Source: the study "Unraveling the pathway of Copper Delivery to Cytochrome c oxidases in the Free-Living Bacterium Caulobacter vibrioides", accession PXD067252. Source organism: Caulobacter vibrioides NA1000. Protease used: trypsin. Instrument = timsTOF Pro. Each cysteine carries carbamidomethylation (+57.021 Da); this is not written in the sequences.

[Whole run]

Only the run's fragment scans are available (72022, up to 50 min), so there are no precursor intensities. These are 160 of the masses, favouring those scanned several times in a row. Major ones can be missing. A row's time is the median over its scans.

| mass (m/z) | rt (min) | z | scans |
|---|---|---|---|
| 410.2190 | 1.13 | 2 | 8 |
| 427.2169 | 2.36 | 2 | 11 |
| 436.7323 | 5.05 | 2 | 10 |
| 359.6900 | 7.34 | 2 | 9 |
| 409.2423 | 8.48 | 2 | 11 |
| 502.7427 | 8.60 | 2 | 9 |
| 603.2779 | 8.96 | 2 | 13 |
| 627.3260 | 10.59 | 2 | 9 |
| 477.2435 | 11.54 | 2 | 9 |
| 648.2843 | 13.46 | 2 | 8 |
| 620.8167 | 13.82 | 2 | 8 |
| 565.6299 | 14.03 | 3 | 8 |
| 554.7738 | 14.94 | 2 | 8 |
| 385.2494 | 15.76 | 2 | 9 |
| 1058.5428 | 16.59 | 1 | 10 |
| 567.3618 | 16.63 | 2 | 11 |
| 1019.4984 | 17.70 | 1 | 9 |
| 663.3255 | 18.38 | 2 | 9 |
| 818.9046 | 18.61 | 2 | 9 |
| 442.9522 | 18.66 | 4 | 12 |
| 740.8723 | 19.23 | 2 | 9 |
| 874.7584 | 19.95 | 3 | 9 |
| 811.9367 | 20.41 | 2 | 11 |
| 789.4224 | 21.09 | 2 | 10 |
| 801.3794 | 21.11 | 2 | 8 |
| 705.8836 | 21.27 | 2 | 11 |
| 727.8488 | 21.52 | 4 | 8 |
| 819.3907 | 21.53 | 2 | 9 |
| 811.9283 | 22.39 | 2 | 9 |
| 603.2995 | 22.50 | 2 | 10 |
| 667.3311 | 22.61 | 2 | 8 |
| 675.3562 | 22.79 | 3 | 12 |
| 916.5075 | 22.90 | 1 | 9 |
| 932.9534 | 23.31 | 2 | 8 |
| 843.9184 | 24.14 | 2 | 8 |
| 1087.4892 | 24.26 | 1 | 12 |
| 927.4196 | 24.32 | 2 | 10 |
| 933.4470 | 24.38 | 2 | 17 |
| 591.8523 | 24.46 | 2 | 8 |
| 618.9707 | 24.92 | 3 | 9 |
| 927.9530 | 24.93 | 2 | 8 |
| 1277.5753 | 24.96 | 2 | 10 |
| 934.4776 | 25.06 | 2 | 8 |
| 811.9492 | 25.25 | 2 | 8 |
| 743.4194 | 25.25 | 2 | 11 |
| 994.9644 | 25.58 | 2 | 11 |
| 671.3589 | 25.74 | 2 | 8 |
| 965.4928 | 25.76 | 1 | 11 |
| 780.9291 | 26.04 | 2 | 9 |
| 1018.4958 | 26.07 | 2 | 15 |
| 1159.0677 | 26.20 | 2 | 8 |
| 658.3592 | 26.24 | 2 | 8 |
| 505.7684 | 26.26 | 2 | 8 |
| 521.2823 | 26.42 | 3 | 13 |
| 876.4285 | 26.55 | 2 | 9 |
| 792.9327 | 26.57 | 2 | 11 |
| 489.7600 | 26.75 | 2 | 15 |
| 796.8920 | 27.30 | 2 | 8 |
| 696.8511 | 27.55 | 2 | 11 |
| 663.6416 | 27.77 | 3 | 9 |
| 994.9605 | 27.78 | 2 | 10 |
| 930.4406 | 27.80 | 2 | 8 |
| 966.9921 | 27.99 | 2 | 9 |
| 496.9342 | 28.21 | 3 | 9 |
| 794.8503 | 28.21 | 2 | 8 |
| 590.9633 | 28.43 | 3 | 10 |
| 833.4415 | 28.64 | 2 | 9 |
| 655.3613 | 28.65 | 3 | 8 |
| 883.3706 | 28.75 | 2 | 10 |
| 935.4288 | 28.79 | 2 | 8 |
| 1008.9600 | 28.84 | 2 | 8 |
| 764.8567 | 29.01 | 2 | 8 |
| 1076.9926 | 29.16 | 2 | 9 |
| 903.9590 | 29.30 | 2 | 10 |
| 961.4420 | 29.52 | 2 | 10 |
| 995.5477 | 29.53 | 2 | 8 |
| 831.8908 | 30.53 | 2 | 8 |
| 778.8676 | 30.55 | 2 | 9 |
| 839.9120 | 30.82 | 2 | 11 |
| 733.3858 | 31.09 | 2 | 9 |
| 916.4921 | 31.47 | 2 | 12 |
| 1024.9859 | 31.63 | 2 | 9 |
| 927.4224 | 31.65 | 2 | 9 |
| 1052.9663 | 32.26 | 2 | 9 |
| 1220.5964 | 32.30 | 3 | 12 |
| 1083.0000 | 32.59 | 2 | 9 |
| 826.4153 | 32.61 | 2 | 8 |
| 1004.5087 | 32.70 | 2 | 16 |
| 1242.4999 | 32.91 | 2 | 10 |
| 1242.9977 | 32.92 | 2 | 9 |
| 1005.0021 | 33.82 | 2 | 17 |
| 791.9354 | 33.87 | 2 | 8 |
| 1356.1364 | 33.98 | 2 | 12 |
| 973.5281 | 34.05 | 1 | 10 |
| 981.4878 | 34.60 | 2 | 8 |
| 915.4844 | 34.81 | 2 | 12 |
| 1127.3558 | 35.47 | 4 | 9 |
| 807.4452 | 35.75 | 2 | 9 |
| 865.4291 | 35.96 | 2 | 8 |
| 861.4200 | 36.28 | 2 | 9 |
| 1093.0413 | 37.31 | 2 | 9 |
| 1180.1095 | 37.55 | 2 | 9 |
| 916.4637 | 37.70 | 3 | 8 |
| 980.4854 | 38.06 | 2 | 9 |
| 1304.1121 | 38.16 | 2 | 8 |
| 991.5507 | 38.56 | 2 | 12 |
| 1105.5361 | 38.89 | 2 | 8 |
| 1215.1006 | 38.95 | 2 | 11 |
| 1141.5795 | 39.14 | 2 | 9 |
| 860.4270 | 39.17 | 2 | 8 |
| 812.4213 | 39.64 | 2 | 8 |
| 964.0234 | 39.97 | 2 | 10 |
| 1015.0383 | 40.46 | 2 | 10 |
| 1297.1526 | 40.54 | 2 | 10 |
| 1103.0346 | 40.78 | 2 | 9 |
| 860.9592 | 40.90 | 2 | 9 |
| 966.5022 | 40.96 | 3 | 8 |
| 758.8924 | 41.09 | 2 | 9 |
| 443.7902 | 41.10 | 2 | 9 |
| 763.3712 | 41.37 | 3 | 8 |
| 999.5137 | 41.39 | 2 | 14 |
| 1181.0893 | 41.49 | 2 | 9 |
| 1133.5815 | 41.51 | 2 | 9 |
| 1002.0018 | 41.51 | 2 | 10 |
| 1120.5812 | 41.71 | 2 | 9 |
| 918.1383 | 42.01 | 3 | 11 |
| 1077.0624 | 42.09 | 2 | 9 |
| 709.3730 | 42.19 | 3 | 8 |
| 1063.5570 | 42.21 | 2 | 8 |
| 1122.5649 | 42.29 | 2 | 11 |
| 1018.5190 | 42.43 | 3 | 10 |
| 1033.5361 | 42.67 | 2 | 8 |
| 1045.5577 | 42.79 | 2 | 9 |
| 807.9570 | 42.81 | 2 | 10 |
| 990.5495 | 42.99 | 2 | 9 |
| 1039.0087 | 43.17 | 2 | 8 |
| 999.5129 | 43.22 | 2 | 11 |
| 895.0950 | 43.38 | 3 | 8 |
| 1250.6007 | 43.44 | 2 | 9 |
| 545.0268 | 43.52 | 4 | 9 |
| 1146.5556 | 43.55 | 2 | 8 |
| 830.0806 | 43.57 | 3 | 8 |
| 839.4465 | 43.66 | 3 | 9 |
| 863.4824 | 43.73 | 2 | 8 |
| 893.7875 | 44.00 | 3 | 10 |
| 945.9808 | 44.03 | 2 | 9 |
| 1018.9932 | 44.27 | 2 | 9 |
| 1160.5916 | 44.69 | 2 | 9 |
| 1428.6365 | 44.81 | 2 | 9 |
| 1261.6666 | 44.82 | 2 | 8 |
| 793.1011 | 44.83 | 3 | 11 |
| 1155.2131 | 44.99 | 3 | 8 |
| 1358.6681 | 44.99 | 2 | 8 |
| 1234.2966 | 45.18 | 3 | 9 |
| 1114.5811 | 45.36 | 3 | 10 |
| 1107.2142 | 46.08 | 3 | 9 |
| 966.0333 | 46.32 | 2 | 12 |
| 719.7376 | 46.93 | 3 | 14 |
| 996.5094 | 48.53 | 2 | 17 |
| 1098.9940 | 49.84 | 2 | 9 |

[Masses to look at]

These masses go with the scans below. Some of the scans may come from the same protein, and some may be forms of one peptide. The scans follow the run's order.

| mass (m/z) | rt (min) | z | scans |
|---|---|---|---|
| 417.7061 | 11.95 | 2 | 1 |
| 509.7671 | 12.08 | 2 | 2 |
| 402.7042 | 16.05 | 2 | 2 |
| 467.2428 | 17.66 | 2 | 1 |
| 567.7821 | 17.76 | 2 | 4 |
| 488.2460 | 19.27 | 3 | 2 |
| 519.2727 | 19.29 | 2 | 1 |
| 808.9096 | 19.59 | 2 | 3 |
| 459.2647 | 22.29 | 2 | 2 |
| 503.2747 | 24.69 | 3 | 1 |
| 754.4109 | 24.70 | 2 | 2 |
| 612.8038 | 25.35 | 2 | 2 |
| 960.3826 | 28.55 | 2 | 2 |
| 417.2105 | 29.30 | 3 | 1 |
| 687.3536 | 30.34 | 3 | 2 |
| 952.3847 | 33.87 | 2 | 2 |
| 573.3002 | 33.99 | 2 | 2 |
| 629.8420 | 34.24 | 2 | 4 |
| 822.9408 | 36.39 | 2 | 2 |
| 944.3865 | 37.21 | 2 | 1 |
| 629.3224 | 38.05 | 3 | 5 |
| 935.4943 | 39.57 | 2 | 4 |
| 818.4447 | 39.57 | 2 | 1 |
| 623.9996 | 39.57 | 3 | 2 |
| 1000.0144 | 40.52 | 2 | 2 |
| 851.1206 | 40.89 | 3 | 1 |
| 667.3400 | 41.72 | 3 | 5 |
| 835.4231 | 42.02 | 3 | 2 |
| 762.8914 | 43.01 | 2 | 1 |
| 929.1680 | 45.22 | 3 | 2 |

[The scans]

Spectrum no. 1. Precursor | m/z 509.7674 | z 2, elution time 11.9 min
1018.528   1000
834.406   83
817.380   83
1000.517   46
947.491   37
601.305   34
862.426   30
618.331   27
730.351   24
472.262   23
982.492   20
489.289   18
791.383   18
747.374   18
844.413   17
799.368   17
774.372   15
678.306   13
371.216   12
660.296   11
Best hit: ALSEETGRR (confidence 0.99)
Source protein: Bifunctional protein PutA (putA, A0A0H3C5Q1)
Explained peaks: 1018.53 is prec; 834.41 is y7; 817.38 is y7-NH3; 947.49 is y8; 601.31 is y5-NH3; 618.33 is y5; 730.35 is y6-NH3; 472.26 is y4-NH3; 489.29 is y4; 747.37 is y6; 844.41 is b8; 371.22 is y3-NH3

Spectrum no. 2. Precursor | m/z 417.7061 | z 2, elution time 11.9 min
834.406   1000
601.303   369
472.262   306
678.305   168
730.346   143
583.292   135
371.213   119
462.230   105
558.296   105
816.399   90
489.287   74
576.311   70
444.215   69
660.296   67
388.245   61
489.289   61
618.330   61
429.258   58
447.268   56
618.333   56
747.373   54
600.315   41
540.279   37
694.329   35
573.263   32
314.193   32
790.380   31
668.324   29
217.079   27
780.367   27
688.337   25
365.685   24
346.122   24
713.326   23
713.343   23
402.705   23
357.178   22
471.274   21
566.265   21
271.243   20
Compared with scan 1, this peptide measures about 184.12 Da lighter. Recurring here: that scan's y4, y5 and y6. Moved by the same mass: that scan's b8 to 660.30 (b6 here).
Best hit: SEETGRR (confidence 0.99)
Source protein: Bifunctional protein PutA (putA, A0A0H3C5Q1)
Explained peaks: 834.41 is prec; 601.30 is y5-NH3; 472.26 is y4-NH3; 730.35 is y6-NH3; 371.21 is y3-NH3; 660.30 is b6; 388.25 is y3; 489.29 is y4; 618.33 is y5; 747.37 is y6; 600.32 is y5-H2O; 314.19 is y2-NH3; 217.08 is b2; 346.12 is b3; 471.27 is y4-H2O

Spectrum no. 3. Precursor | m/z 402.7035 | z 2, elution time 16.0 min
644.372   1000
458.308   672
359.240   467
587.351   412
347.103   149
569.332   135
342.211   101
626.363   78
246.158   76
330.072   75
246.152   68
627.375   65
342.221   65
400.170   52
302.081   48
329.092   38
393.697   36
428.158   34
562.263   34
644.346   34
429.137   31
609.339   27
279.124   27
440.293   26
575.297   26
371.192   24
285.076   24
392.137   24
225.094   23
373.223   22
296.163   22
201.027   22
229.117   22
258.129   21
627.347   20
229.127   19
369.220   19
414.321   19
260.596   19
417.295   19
Best hit: CGEVIAR (confidence 0.99)
Source protein: Bifunctional protein PutA (putA, A0A0H3C5Q1)
Explained peaks: 644.37 is y6; 458.31 is y4; 359.24 is y3; 587.35 is y5; 347.10 is b3; 342.21 is y3-NH3; 626.36 is y6-H2O; 246.16 is y2; 329.09 is b3-H2O; 393.70 is prec-H2O^2; 428.16 is b4-H2O; 229.12 is int EV; 627.35 is y6-NH3; 229.13 is y2-NH3

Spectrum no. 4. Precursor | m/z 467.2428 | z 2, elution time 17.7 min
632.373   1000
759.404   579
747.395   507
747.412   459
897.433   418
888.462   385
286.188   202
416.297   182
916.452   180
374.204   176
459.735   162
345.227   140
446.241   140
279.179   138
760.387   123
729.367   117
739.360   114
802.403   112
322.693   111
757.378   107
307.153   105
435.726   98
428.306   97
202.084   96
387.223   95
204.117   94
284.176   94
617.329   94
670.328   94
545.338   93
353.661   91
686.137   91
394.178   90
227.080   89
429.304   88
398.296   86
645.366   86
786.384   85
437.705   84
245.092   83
Best hit: WDSEIKR (confidence 0.95)
Source protein: Bifunctional protein PutA (putA, A0A0H3C5Q1)
Explained peaks: 632.37 is y5; 747.40 is y6; 286.19 is y2-NH3; 416.30 is y3; 374.20 is y6^2; 545.34 is y4

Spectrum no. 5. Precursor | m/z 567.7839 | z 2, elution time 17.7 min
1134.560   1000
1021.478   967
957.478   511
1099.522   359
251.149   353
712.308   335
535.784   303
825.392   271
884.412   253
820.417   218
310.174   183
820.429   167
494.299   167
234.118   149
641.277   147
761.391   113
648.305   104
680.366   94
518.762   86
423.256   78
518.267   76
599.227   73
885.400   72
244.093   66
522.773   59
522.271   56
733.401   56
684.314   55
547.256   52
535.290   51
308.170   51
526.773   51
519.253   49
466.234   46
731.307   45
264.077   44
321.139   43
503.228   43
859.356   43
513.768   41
Best hit: LHGM[Oxidation]GEALYK (confidence 0.99)
Source protein: Bifunctional protein PutA (putA, A0A0H3C5Q1)
Explained peaks: 1134.56 is prec; 1021.48 is y9; 957.48 is y9-CH4SO; 251.15 is b2; 712.31 is b7; 535.78 is prec-CH4SO^2; 825.39 is b8; 884.41 is y8; 820.42 is y8-CH4SO; 310.17 is y2; 494.30 is y4; 641.28 is b6; 761.39 is b8-CH4SO; 648.31 is b7-CH4SO; 680.37 is y6; 423.26 is y3; 684.31 is a7; 308.17 is b3; 321.14 is b6^2

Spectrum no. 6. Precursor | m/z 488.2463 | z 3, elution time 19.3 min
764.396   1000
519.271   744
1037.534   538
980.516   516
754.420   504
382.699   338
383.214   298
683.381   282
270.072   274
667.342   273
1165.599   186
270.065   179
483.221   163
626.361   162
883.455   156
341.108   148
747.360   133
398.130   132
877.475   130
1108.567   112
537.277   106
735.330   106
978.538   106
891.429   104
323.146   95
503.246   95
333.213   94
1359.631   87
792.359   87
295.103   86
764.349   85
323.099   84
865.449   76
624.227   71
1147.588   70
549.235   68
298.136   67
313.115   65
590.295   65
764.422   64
Best hit: LSN[Ammonia-loss]GAGPEAGHGVSVK (confidence 0.70); else none of these (confidence 0.30)
Source protein: Bifunctional protein PutA (putA, A0A0H3C5Q1), if the peptide is right
Explained peaks: 519.27 is y11^2; 1037.53 is y11; 980.52 is y10; 754.42 is y8; 683.38 is y7; 1165.60 is y13; 483.22 is b6; 626.36 is y6; 883.46 is y9; 1108.57 is y12; 323.15 is int AGHG; 333.21 is y3; 865.45 is y9-H2O; 1147.59 is y13-H2O; 298.14 is b3; 313.12 is int SN[Ammonia-loss]GA

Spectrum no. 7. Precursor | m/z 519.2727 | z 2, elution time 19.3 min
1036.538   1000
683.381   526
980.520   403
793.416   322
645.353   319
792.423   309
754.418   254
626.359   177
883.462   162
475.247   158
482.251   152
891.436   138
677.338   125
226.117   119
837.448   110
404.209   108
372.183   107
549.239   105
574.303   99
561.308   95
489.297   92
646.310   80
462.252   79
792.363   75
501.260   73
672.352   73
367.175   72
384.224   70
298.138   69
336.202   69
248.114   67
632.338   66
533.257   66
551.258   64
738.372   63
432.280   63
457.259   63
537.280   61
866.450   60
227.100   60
Best hit: GPEAGHGVSVK (confidence 0.99)
Source protein: Bifunctional protein PutA (putA, A0A0H3C5Q1)
Explained peaks: 683.38 is y7; 980.52 is y10; 754.42 is y8; 626.36 is y6; 883.46 is y9; 482.25 is y10-NH3^2; 891.44 is b10; 549.24 is b6; 489.30 is y5; 792.36 is b9; 298.14 is int PEA; 432.28 is y4

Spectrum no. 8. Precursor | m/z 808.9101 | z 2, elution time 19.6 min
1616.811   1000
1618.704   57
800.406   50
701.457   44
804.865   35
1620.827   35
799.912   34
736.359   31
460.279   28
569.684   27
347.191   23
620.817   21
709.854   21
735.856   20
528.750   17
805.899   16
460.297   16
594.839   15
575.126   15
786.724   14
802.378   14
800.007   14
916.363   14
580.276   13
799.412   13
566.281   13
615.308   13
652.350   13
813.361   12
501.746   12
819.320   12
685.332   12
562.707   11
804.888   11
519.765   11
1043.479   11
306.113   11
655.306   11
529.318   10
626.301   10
Best hit: TPDDDTRDKLIAEK (confidence 0.90)
Source protein: Bifunctional protein PutA (putA, A0A0H3C5Q1)
Explained peaks: 1616.81 is prec; 800.41 is prec-NH3^2; 701.46 is y6; 799.91 is prec-H2O^2; 736.36 is b13^2+i; 460.28 is y4; 347.19 is y3; 709.85 is y12^2; 735.86 is b13^2; 594.84 is y10^2; 916.36 is b8; 652.35 is y11^2

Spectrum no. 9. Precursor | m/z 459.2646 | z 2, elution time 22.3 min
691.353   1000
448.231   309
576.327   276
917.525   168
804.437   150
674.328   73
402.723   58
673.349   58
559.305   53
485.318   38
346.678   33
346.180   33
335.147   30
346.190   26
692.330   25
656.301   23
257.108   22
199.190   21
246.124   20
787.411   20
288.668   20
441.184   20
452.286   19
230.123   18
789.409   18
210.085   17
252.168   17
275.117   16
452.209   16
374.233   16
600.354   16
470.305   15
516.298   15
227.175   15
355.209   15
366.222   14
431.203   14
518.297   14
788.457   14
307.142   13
Best hit: LLDKLCR (confidence 0.99)
Source protein: Bifunctional protein PutA (putA, A0A0H3C5Q1)
Explained peaks: 691.35 is y5; 448.23 is y3; 576.33 is y4; 917.53 is prec; 804.44 is y6; 674.33 is y5-NH3; 402.72 is y6^2; 673.35 is y5-H2O; 559.31 is y4-NH3; 346.18 is y5^2; 335.15 is y2; 787.41 is y6-NH3; 288.67 is y4^2; 452.29 is b4-H2O; 227.18 is b2; 431.20 is y3-NH3

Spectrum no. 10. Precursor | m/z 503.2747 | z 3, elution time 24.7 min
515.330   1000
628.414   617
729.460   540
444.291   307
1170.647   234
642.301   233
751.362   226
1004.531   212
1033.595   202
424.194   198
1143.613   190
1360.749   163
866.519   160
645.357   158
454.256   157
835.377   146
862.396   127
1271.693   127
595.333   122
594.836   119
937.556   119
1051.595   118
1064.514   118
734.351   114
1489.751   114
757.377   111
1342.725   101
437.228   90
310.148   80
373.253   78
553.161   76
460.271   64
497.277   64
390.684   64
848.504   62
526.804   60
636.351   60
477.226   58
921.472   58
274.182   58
Best hit: FATHNAHTLAAVVR (confidence 0.99)
Source protein: Bifunctional protein PutA (putA, A0A0H3C5Q1)
Explained peaks: 515.33 is y5; 628.41 is y6; 729.46 is y7; 444.29 is y4; 1170.65 is y11-H2O; 642.30 is b6; 1033.60 is y10-H2O; 424.19 is int ATHN; 1360.75 is y13; 866.52 is y8; 645.36 is y12^2; 454.26 is y13^3; 862.40 is b8-H2O; 1271.69 is y12-H2O; 595.33 is y11^2+i; 594.84 is y11^2; 937.56 is y9; 1051.60 is y10; 1064.51 is b10; 1342.73 is y13-H2O; 310.15 is int ATH; 373.25 is y3; 460.27 is y9-H2O^2; 497.28 is prec-H2O^3; 848.50 is y8-H2O; 636.35 is y12-H2O^2; 274.18 is y2

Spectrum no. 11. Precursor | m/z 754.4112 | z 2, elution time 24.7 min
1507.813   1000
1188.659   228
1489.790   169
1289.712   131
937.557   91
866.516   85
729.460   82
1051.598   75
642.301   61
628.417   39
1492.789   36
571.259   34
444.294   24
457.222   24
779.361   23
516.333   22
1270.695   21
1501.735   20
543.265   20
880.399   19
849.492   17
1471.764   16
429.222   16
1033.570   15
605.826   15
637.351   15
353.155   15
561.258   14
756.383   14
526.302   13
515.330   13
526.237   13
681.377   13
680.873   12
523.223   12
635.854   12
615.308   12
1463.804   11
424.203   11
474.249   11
The same neutral mass as scan 10, at another charge and at about the same time. Recurring here: scan 10's b6, y4, y5, y6, y7, y8, y9 and y10.
Best hit: FATHNAHTLAAVVR (confidence 0.99)
Source protein: Bifunctional protein PutA (putA, A0A0H3C5Q1)
Explained peaks: 1507.81 is prec; 1188.66 is y11; 1289.71 is y12; 937.56 is y9; 866.52 is y8; 729.46 is y7; 1051.60 is y10; 642.30 is b6; 628.42 is y6; 571.26 is b5; 444.29 is y4; 457.22 is b4; 779.36 is b7; 543.27 is a5; 880.40 is b8; 849.49 is y8-NH3; 429.22 is a4; 1033.57 is y10-H2O; 353.16 is int THN; 526.30 is y10^2; 515.33 is y5; 681.38 is y13^2+i; 680.87 is y13^2

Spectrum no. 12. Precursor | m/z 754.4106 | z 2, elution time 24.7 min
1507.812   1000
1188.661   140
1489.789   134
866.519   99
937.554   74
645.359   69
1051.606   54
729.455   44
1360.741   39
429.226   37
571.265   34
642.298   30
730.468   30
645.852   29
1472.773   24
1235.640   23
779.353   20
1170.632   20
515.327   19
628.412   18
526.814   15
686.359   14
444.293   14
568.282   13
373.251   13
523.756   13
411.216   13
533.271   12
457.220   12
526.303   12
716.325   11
Same precursor as scan 11 and at about the same time. Recurring here: that scan's y5, y6, y7, y8, y9, y10, y10^2 and y11.
Best hit: FATHNAHTLAAVVR (confidence 0.99)
Source protein: Bifunctional protein PutA (putA, A0A0H3C5Q1)
Explained peaks: 1507.81 is prec; 1188.66 is y11; 866.52 is y8; 937.55 is y9; 645.36 is y12^2; 1051.61 is y10; 729.46 is y7; 1360.74 is y13; 429.23 is a4; 571.27 is b5; 642.30 is b6; 779.35 is b7; 1170.63 is y11-H2O; 515.33 is y5; 628.41 is y6; 444.29 is y4; 568.28 is b11^2; 373.25 is y3; 523.76 is b10-H2O^2; 457.22 is b4; 526.30 is y10^2

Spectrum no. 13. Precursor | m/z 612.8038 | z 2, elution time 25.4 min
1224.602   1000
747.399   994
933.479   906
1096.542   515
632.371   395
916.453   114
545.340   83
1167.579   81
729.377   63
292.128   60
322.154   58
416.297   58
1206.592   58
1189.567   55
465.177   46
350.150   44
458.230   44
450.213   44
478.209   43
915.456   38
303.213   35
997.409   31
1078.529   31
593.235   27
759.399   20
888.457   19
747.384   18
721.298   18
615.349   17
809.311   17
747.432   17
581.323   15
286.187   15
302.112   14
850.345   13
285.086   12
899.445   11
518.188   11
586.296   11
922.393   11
Relative to scan 4, the neutral mass is about 291.12 Da heavier. The peaks in common include scan 4's y3, y4, y5 and y6.
Best hit: GAYWDSEIKR (confidence 0.99)
Source protein: Bifunctional protein PutA (putA, A0A0H3C5Q1)
Explained peaks: 1224.60 is prec; 747.40 is y6; 933.48 is y7; 1096.54 is y8; 632.37 is y5; 916.45 is y7-NH3; 545.34 is y4; 1167.58 is y9; 292.13 is b3; 322.15 is int YW-CO; 416.30 is y3; 465.18 is int YWD; 350.15 is int YW; 450.21 is a4; 478.21 is b4; 303.21 is y2; 1078.53 is y8-H2O; 593.24 is b5; 615.35 is y5-NH3; 809.31 is b7; 286.19 is y2-NH3; 302.11 is int WD; 518.19 is int WDSE; 922.39 is b8

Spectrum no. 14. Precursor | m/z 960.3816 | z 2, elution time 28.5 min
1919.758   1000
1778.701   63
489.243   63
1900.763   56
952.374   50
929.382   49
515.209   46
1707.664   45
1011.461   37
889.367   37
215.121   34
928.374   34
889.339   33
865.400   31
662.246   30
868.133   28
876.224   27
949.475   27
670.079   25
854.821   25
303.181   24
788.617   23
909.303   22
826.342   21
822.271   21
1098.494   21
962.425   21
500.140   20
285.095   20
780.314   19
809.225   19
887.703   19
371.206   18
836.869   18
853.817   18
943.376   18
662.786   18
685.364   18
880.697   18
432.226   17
Best hit: AAAEGDM[Oxidation]CSFDM[Oxidation]LGEGAR (confidence 0.99)
Source protein: Bifunctional protein PutA (putA, A0A0H3C5Q1)
Explained peaks: 1919.76 is prec; 489.24 is y5; 515.21 is b6; 1011.46 is y9; 889.34 is y16^2; 662.25 is b7; 303.18 is y3; 909.30 is b9; 822.27 is b8; 1098.49 is y10; 780.31 is y14-H2O^2; 853.82 is y15^2; 685.36 is y7-CH4SO; 432.23 is y4

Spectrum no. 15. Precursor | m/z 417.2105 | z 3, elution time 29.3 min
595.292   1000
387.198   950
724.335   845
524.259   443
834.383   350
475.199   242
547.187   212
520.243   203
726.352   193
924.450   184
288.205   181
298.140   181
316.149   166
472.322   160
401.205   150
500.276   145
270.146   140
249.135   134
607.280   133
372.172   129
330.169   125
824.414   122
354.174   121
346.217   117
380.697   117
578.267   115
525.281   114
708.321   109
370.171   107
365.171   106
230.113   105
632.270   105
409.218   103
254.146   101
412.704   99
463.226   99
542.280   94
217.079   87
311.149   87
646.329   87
Best hit: PIDTVEAHPDR (confidence 0.99)
Source protein: Bifunctional protein PutA (putA, A0A0H3C5Q1)
Explained peaks: 595.29 is y5; 387.20 is y3; 724.34 is y6; 524.26 is y4; 520.24 is y9^2; 924.45 is y8; 298.14 is int DTV-H2O; 316.15 is int DTV; 401.21 is int TVEA; 578.27 is y5-NH3; 370.17 is y3-NH3

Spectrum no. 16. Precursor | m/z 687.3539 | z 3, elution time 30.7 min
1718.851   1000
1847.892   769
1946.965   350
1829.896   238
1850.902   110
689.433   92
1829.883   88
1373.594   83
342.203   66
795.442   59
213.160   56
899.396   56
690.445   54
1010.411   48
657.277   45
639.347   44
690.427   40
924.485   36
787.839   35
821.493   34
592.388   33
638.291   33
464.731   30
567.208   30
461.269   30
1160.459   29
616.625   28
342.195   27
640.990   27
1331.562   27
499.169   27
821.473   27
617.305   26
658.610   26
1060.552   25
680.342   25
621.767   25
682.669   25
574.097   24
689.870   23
Best hit: IVEPDETARNDMPGFIKK (confidence 0.90)
Source protein: Bifunctional protein PutA (putA, A0A0H3C5Q1)
Explained peaks: 1718.85 is y15; 1847.89 is y16; 1946.97 is y17; 689.43 is y6; 1829.88 is y16-H2O; 342.20 is b3; 213.16 is b2; 592.39 is y5

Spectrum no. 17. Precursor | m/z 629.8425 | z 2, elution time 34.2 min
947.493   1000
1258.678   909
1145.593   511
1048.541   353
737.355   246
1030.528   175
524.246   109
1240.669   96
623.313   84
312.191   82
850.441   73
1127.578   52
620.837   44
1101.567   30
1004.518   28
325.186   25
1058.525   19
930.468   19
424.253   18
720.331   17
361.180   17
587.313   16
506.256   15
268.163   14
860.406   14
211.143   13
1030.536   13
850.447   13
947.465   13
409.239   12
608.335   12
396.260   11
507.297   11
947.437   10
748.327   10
Best hit: IPTPINVYGER (confidence 0.99)
Source protein: Bifunctional protein PutA (putA, A0A0H3C5Q1)
Explained peaks: 947.49 is y8; 1258.68 is prec; 1145.59 is y10; 1048.54 is y9; 737.36 is y6; 1030.53 is y9-H2O; 524.25 is y4; 623.31 is y5; 312.19 is b3; 850.44 is y7; 1127.58 is y10-H2O; 620.84 is prec-H2O^2; 325.19 is int PIN; 930.47 is y8-NH3; 424.25 is int PINV; 720.33 is y6-NH3; 361.18 is y3; 587.31 is int PINVY; 211.14 is b2; 409.24 is b4

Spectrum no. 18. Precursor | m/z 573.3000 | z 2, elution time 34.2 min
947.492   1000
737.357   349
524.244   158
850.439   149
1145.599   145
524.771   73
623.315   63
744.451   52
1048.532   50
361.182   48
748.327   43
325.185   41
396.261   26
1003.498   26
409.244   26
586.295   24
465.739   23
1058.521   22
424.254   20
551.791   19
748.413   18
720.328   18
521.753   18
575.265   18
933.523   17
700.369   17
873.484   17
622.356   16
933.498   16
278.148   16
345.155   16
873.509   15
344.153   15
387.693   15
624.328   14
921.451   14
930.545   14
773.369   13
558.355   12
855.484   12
Relative to scan 17, the neutral mass is about 113.09 Da lighter. The peaks in common include scan 17's y3, y4, y5, y6, y7, y8 and y9.
Best hit: PTPINVYGER (confidence 0.99)
Source protein: Bifunctional protein PutA (putA, A0A0H3C5Q1)
Explained peaks: 947.49 is y8; 737.36 is y6; 524.24 is y4; 850.44 is y7; 1145.60 is prec; 524.77 is y9^2; 623.32 is y5; 1048.53 is y9; 361.18 is y3; 325.19 is int PIN; 409.24 is b4; 465.74 is y8-NH3^2; 424.25 is int PINV; 720.33 is y6-NH3; 622.36 is b6; 278.15 is b3-H2O; 344.15 is y3-NH3

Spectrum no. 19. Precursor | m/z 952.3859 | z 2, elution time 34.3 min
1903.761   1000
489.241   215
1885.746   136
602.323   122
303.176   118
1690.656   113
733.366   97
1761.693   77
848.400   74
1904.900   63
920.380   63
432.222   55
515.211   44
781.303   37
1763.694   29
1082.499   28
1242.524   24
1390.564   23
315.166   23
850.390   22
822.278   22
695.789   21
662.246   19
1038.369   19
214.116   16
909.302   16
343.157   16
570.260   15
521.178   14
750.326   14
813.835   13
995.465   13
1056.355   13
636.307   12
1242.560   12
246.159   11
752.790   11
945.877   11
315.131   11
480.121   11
Compared with scan 14, this peptide measures about 15.99 Da lighter. Shared peaks include scan 14's b6, b7, b8, b9, y3, y4 and y5. Moved by the same mass: scan 14's y9 to 995.47, y10 to 1082.50.
Best hit: AAAEGDM[Oxidation]CSFDMLGEGAR (confidence 0.99)
Source protein: Bifunctional protein PutA (putA, A0A0H3C5Q1)
Explained peaks: 1903.76 is prec; 489.24 is y5; 602.32 is y6; 303.18 is y3; 1690.66 is y15; 733.37 is y7; 1761.69 is y16; 848.40 is y8; 920.38 is prec-CH4SO^2; 432.22 is y4; 515.21 is b6; 781.30 is y14^2; 1082.50 is y10; 1242.52 is y11; 315.17 is a4; 822.28 is b8; 662.25 is b7; 1038.37 is b10-H2O; 214.12 is b3; 909.30 is b9; 343.16 is b4; 995.47 is y9; 246.16 is y2; 752.79 is y13^2; 315.13 is int GEGA; 480.12 is int GDM[Oxidation]C

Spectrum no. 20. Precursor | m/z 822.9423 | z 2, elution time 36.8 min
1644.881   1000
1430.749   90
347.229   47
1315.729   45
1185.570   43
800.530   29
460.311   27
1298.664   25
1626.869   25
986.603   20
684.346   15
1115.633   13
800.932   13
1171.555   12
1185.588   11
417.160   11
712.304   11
Best hit: TIDAEEADRLALSLK (confidence 0.99)
Source protein: Bifunctional protein PutA (putA, A0A0H3C5Q1)
Explained peaks: 1644.88 is prec; 1430.75 is y13; 347.23 is y3; 1315.73 is y12; 1185.57 is b11; 800.53 is y7; 460.31 is y4; 1298.66 is b12; 986.60 is y9; 684.35 is b13-H2O^2; 1115.63 is y10; 712.30 is b7-H2O

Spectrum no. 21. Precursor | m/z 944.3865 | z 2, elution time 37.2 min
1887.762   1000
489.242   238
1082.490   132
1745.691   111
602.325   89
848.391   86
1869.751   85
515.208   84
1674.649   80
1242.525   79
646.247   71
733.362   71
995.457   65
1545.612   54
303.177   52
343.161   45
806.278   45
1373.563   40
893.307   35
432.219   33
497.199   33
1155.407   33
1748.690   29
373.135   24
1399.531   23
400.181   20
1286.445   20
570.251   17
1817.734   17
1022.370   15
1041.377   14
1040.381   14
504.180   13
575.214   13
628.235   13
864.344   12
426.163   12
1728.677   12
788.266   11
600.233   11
Compared with scan 19, the neutral mass is about 16.00 Da lighter. Recurring here: that scan's y4, y5, y6, y7, y8, y9, y10 and y11. Shifted by that mass: that scan's b7 to 646.25, b8 to 806.28, b9 to 893.31, y15 to 1674.65, y16 to 1745.69.
Best hit: AAAEGDMCSFDMLGEGAR (confidence 0.99)
Source protein: Bifunctional protein PutA (putA, A0A0H3C5Q1)
Explained peaks: 1887.76 is prec; 489.24 is y5; 1082.49 is y10; 1745.69 is y16; 602.33 is y6; 848.39 is y8; 515.21 is b6; 1674.65 is y15; 1242.53 is y11; 646.25 is b7; 733.36 is y7; 995.46 is y9; 1545.61 is y14; 303.18 is y3; 343.16 is b4; 806.28 is b8; 1373.56 is y12; 893.31 is b9; 432.22 is y4; 497.20 is b6-H2O; 1155.41 is b11; 373.14 is int AEGD; 1399.53 is b13; 400.18 is b5; 1286.45 is b12; 1022.37 is b10-H2O; 1041.38 is b10+i; 1040.38 is b10; 628.24 is b7-H2O; 864.34 is y16-H2O^2; 1728.68 is y16-NH3; 788.27 is b8-H2O

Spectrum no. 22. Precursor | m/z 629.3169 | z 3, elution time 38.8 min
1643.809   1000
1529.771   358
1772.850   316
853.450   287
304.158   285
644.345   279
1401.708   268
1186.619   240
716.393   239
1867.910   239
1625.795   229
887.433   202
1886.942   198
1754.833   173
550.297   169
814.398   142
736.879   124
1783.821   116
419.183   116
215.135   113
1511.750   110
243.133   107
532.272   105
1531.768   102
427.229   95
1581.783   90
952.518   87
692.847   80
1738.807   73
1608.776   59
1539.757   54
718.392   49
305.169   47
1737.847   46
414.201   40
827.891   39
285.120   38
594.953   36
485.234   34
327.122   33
Best hit: LENGANTSFVHALLDER (confidence 0.99)
Source protein: Bifunctional protein PutA (putA, A0A0H3C5Q1)
Explained peaks: 1643.81 is y15; 1529.77 is y14; 1772.85 is y16; 853.45 is y7; 304.16 is y2; 1401.71 is y12; 1186.62 is y10; 716.39 is y6; 1625.80 is y15-H2O; 1754.83 is y16-H2O; 550.30 is y9^2; 736.88 is y13^2; 419.18 is y3; 1511.75 is y14-H2O; 243.13 is b2; 532.27 is y4; 427.23 is y7^2; 952.52 is y8; 692.85 is y12-NH3^2; 414.20 is b4; 485.23 is b5

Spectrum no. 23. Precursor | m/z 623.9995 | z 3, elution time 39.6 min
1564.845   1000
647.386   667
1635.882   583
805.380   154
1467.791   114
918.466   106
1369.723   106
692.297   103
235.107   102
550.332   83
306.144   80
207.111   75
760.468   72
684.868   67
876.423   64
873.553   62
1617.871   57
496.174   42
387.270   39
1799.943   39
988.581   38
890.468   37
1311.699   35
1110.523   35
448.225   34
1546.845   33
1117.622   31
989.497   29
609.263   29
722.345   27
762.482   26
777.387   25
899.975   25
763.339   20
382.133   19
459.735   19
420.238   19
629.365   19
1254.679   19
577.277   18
Best hit: AYAPVGGHEDLLPYLVR (confidence 0.99)
Source protein: Bifunctional protein PutA (putA, A0A0H3C5Q1)
Explained peaks: 1564.85 is y14; 647.39 is y5; 1635.88 is y15; 1467.79 is y13; 235.11 is b2; 550.33 is y4; 306.14 is b3; 207.11 is a2; 760.47 is y6; 684.87 is y12^2; 873.55 is y7; 1617.87 is y15-H2O; 387.27 is y3; 988.58 is y8; 1311.70 is y11; 1110.52 is b11; 1546.85 is y14-H2O; 1117.62 is y9; 899.98 is y16^2; 382.13 is int HED; 1254.68 is y10

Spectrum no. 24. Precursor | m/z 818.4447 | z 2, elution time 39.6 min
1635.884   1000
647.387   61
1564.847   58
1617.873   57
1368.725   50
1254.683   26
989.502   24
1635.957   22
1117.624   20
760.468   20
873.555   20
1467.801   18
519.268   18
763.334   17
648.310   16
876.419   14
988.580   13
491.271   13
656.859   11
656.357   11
Compared with scan 23, the neutral mass is about 234.10 Da lighter. Shared peaks include that scan's y5, y6, y7, y8, y9, y10, y13 and y14. Moved by the same mass: that scan's b11 to 876.42 (b9 here).
Best hit: APVGGHEDLLPYLVR (confidence 0.99)
Source protein: Bifunctional protein PutA (putA, A0A0H3C5Q1)
Explained peaks: 1635.88 is prec; 647.39 is y5; 1564.85 is y14; 1368.73 is y12; 1254.68 is y10; 989.50 is b10; 1117.62 is y9; 760.47 is y6; 873.56 is y7; 1467.80 is y13; 519.27 is b6; 763.33 is b8; 648.31 is b7; 876.42 is b9; 988.58 is y8; 491.27 is a6; 656.86 is y11^2+i; 656.36 is y11^2

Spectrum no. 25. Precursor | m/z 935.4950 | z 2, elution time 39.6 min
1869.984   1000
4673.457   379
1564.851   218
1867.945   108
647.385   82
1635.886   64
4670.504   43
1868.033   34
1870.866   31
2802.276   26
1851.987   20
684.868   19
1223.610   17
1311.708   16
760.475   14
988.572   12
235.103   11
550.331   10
The same neutral mass as scan 23, in a different charge state and at about the same time. Shared peaks include that scan's y4, y5, y6, y8, y11, y12^2, y14 and y15.
Best hit: AYAPVGGHEDLLPYLVR (confidence 0.99)
Source protein: Bifunctional protein PutA (putA, A0A0H3C5Q1)
Explained peaks: 1869.98 is prec; 1564.85 is y14; 647.39 is y5; 1635.89 is y15; 684.87 is y12^2; 1223.61 is b12; 1311.71 is y11; 760.48 is y6; 988.57 is y8; 550.33 is y4

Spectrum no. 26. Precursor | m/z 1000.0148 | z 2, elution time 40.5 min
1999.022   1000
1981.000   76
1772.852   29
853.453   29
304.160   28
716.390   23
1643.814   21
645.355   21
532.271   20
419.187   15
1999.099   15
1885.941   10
Against scan 22, this peptide measures about 113.09 Da heavier. Recurring here: that scan's y2, y3, y4, y6, y7, y15 and y16.
Best hit: LLENGANTSFVHALLDER (confidence 0.99)
Source protein: Bifunctional protein PutA (putA, A0A0H3C5Q1)
Explained peaks: 1999.02 is prec; 1772.85 is y16; 853.45 is y7; 304.16 is y2; 716.39 is y6; 1643.81 is y15; 645.36 is y5; 532.27 is y4; 419.19 is y3; 1885.94 is y17

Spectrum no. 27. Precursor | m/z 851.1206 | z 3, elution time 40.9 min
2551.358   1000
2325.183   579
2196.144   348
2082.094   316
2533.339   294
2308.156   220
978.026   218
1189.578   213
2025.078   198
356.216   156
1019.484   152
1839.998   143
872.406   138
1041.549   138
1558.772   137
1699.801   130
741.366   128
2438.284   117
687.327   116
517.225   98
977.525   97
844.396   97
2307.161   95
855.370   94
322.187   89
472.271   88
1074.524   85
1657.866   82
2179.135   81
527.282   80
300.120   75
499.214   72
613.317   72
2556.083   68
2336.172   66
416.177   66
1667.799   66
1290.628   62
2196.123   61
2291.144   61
Relative to scan 26, the neutral mass is about 552.32 Da heavier. Moved by the same mass: scan 26's y15 to 2196.14 (y20 here), y16 to 2325.18 (y21 here), y17 to 2438.28 (y22 here).
Best hit: LLENGANTSFVHALLDERVPVEK (confidence 0.90)
Source protein: Bifunctional protein PutA (putA, A0A0H3C5Q1)
Explained peaks: 2551.36 is prec; 2325.18 is y21; 2196.14 is y20; 2082.09 is y19; 2308.16 is y21-NH3; 978.03 is y17^2+i; 2025.08 is y18; 356.22 is b3; 1840.00 is y16; 1041.55 is y19^2; 2438.28 is y22; 977.53 is y17^2; 2307.16 is y21-H2O; 322.19 is int HAL; 472.27 is y4; 2179.14 is y20-NH3; 527.28 is b5

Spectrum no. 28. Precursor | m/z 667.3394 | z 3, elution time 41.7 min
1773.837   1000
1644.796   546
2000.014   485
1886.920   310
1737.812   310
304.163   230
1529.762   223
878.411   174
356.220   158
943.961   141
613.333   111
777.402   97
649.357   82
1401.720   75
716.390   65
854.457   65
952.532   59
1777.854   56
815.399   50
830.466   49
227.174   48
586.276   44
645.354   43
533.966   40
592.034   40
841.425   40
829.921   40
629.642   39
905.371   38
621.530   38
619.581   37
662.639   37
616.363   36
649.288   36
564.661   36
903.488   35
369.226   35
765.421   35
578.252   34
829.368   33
Relative to scan 26, the neutral mass is about 0.98 Da heavier. The peaks in common include scan 26's y2, y5 and y6. Shifted by that mass: that scan's y15 to 1644.80, y16 to 1773.84, y17 to 1886.92.
Best hit: LLEN[Deamidated]GANTSFVHALLDER (confidence 0.95)
Source protein: Bifunctional protein PutA (putA, A0A0H3C5Q1)
Explained peaks: 1773.84 is y16; 1644.80 is y15; 2000.01 is prec; 1886.92 is y17; 304.16 is y2; 1529.76 is y14; 878.41 is y16-H2O^2; 356.22 is b3; 943.96 is y17^2; 1401.72 is y12; 716.39 is y6; 952.53 is y8; 227.17 is b2; 645.35 is y5; 629.64 is y17^3

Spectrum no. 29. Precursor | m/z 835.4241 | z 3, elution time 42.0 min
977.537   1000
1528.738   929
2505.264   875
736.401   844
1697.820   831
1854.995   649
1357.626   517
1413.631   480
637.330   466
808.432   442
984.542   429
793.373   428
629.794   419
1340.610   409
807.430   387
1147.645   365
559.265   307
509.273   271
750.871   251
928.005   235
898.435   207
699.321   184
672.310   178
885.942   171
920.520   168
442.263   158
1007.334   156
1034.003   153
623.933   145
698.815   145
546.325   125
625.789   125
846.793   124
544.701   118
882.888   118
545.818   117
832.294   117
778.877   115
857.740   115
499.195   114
Best hit: LCREPELGDWTGLGLAVQAYQK (confidence 0.99)
Source protein: Bifunctional protein PutA (putA, A0A0H3C5Q1)
Explained peaks: 977.54 is y9; 736.40 is y6; 1697.82 is b15; 1357.63 is b11; 637.33 is y5; 1340.61 is b11-NH3; 807.43 is y7; 1147.65 is y11; 559.27 is b4; 509.27 is y4; 898.44 is b7; 699.32 is b12-NH3^2; 920.52 is y8; 1034.00 is b19^2; 698.82 is b12-H2O^2; 546.33 is y10^2+i; 545.82 is y10^2

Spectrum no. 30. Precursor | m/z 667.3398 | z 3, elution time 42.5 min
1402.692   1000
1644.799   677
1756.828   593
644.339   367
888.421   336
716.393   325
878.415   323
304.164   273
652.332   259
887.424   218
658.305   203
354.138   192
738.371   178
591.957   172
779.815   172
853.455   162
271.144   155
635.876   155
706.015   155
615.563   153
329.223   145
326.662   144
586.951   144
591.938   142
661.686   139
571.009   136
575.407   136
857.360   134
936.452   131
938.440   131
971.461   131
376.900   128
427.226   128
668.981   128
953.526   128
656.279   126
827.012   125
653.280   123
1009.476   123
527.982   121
The same precursor as scan 28. A modification may sit on another residue here, which would move the fragments between the two sites. Recurring here: scan 28's y2, y6 and y15.
Best hit: LLENGAN[Deamidated]TSFVHALLDER (confidence 0.50); else LLEN[Deamidated]GANTSFVHALLDER (confidence 0.35); else none of these (confidence 0.15)
Localization is not certain.
Source protein: Bifunctional protein PutA (putA, A0A0H3C5Q1)
Explained peaks (top candidate): 1402.69 is y12; 1644.80 is y15; 1756.83 is y16-NH3; 644.34 is y11^2; 716.39 is y6; 878.42 is y16-H2O^2; 304.16 is y2; 887.42 is y16^2; 853.46 is y7; 427.23 is y7^2

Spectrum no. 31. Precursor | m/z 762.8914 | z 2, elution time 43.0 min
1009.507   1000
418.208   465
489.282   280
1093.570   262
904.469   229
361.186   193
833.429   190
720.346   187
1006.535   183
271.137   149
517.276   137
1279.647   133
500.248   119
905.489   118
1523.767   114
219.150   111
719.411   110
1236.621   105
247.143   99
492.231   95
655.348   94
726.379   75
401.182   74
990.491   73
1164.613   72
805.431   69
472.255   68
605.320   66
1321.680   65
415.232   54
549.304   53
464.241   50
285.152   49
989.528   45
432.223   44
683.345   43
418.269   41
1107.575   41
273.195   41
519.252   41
Best hit: FVNASTWGLMLTGK (confidence 0.90)
Source protein: Bifunctional protein PutA (putA, A0A0H3C5Q1)
Explained peaks: 1093.57 is y10; 361.19 is b3; 1006.54 is y9; 905.49 is y8; 219.15 is a2; 719.41 is y7; 247.14 is b2; 1164.61 is y11; 549.30 is y5; 432.22 is b4; 418.27 is y4; 519.25 is b5

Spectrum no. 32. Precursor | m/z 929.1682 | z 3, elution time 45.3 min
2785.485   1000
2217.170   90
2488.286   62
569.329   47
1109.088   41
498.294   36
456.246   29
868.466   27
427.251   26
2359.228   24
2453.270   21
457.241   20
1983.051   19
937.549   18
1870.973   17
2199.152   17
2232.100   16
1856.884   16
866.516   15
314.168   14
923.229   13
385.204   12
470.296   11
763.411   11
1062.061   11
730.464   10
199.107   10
Best hit: ALIEAAPHLYAQFATHNAHTLAAVVR (confidence 0.90)
Source protein: Bifunctional protein PutA (putA, A0A0H3C5Q1)
Explained peaks: 2785.49 is prec; 2217.17 is y20; 2488.29 is y23; 569.33 is b6; 1109.09 is y20^2; 498.29 is b5; 427.25 is b4; 2359.23 is y22; 1983.05 is y18; 937.55 is y9; 2199.15 is y20-H2O; 866.52 is y8; 314.17 is int IEA; 470.30 is a5

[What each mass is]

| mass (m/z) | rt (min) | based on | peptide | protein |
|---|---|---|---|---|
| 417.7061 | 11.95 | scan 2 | SEETGRR | putA |
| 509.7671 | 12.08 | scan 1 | ALSEETGRR | putA |
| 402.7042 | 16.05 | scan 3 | CGEVIAR | putA |
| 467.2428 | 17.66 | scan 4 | WDSEIKR | putA |
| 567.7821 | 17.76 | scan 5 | LHGM[Oxidation]GEALYK | putA |
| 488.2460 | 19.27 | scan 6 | LSN[Ammonia-loss]GAGPEAGHGVSVK (uncertain) | putA, if the peptide is right |
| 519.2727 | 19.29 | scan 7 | GPEAGHGVSVK | putA |
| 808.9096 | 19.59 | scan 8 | TPDDDTRDKLIAEK | putA |
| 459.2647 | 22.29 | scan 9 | LLDKLCR | putA |
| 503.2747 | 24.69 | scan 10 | FATHNAHTLAAVVR | putA |
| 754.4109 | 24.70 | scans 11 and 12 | FATHNAHTLAAVVR | putA |
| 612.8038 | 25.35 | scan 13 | GAYWDSEIKR | putA |
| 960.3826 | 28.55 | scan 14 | AAAEGDM[Oxidation]CSFDM[Oxidation]LGEGAR | putA |
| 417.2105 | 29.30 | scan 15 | PIDTVEAHPDR | putA |
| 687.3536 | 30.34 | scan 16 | IVEPDETARNDMPGFIKK | putA |
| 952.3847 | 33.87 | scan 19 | AAAEGDM[Oxidation]CSFDMLGEGAR | putA |
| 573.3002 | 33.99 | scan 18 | PTPINVYGER | putA |
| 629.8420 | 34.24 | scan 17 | IPTPINVYGER | putA |
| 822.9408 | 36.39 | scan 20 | TIDAEEADRLALSLK | putA |
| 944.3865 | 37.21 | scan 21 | AAAEGDMCSFDMLGEGAR | putA |
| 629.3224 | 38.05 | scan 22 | LENGANTSFVHALLDER | putA |
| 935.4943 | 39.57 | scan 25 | AYAPVGGHEDLLPYLVR | putA |
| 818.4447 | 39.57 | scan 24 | APVGGHEDLLPYLVR | putA |
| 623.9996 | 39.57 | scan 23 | AYAPVGGHEDLLPYLVR | putA |
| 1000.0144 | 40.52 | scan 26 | LLENGANTSFVHALLDER | putA |
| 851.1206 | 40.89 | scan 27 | LLENGANTSFVHALLDERVPVEK | putA |
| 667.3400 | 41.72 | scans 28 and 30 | LLEN[Deamidated]GANTSFVHALLDER | putA |
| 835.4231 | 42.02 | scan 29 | LCREPELGDWTGLGLAVQAYQK | putA |
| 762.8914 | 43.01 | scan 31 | FVNASTWGLMLTGK | putA |
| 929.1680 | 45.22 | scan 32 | ALIEAAPHLYAQFATHNAHTLAAVVR | putA |

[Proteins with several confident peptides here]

- Scans 1, 2, 3, 4, 5, 7, 8, 9, 10, 11, 12, 13, 14, 15, 16, 17, 18, 19, 20, 21, 22, 23, 24, 25, 26, 27, 28, 29, 30, 31 and 32: 24 peptides of Bifunctional protein PutA (putA, A0A0H3C5Q1). These scans cover residues 84-97, 114-145, 183-200, 227-237, 276-316, 318-324, 327-335, 343-352, 380-405, 419-428, 441-457, 459-481, 486-496 and 500-510 of its 1029 residues. Scan 6 may belong here too.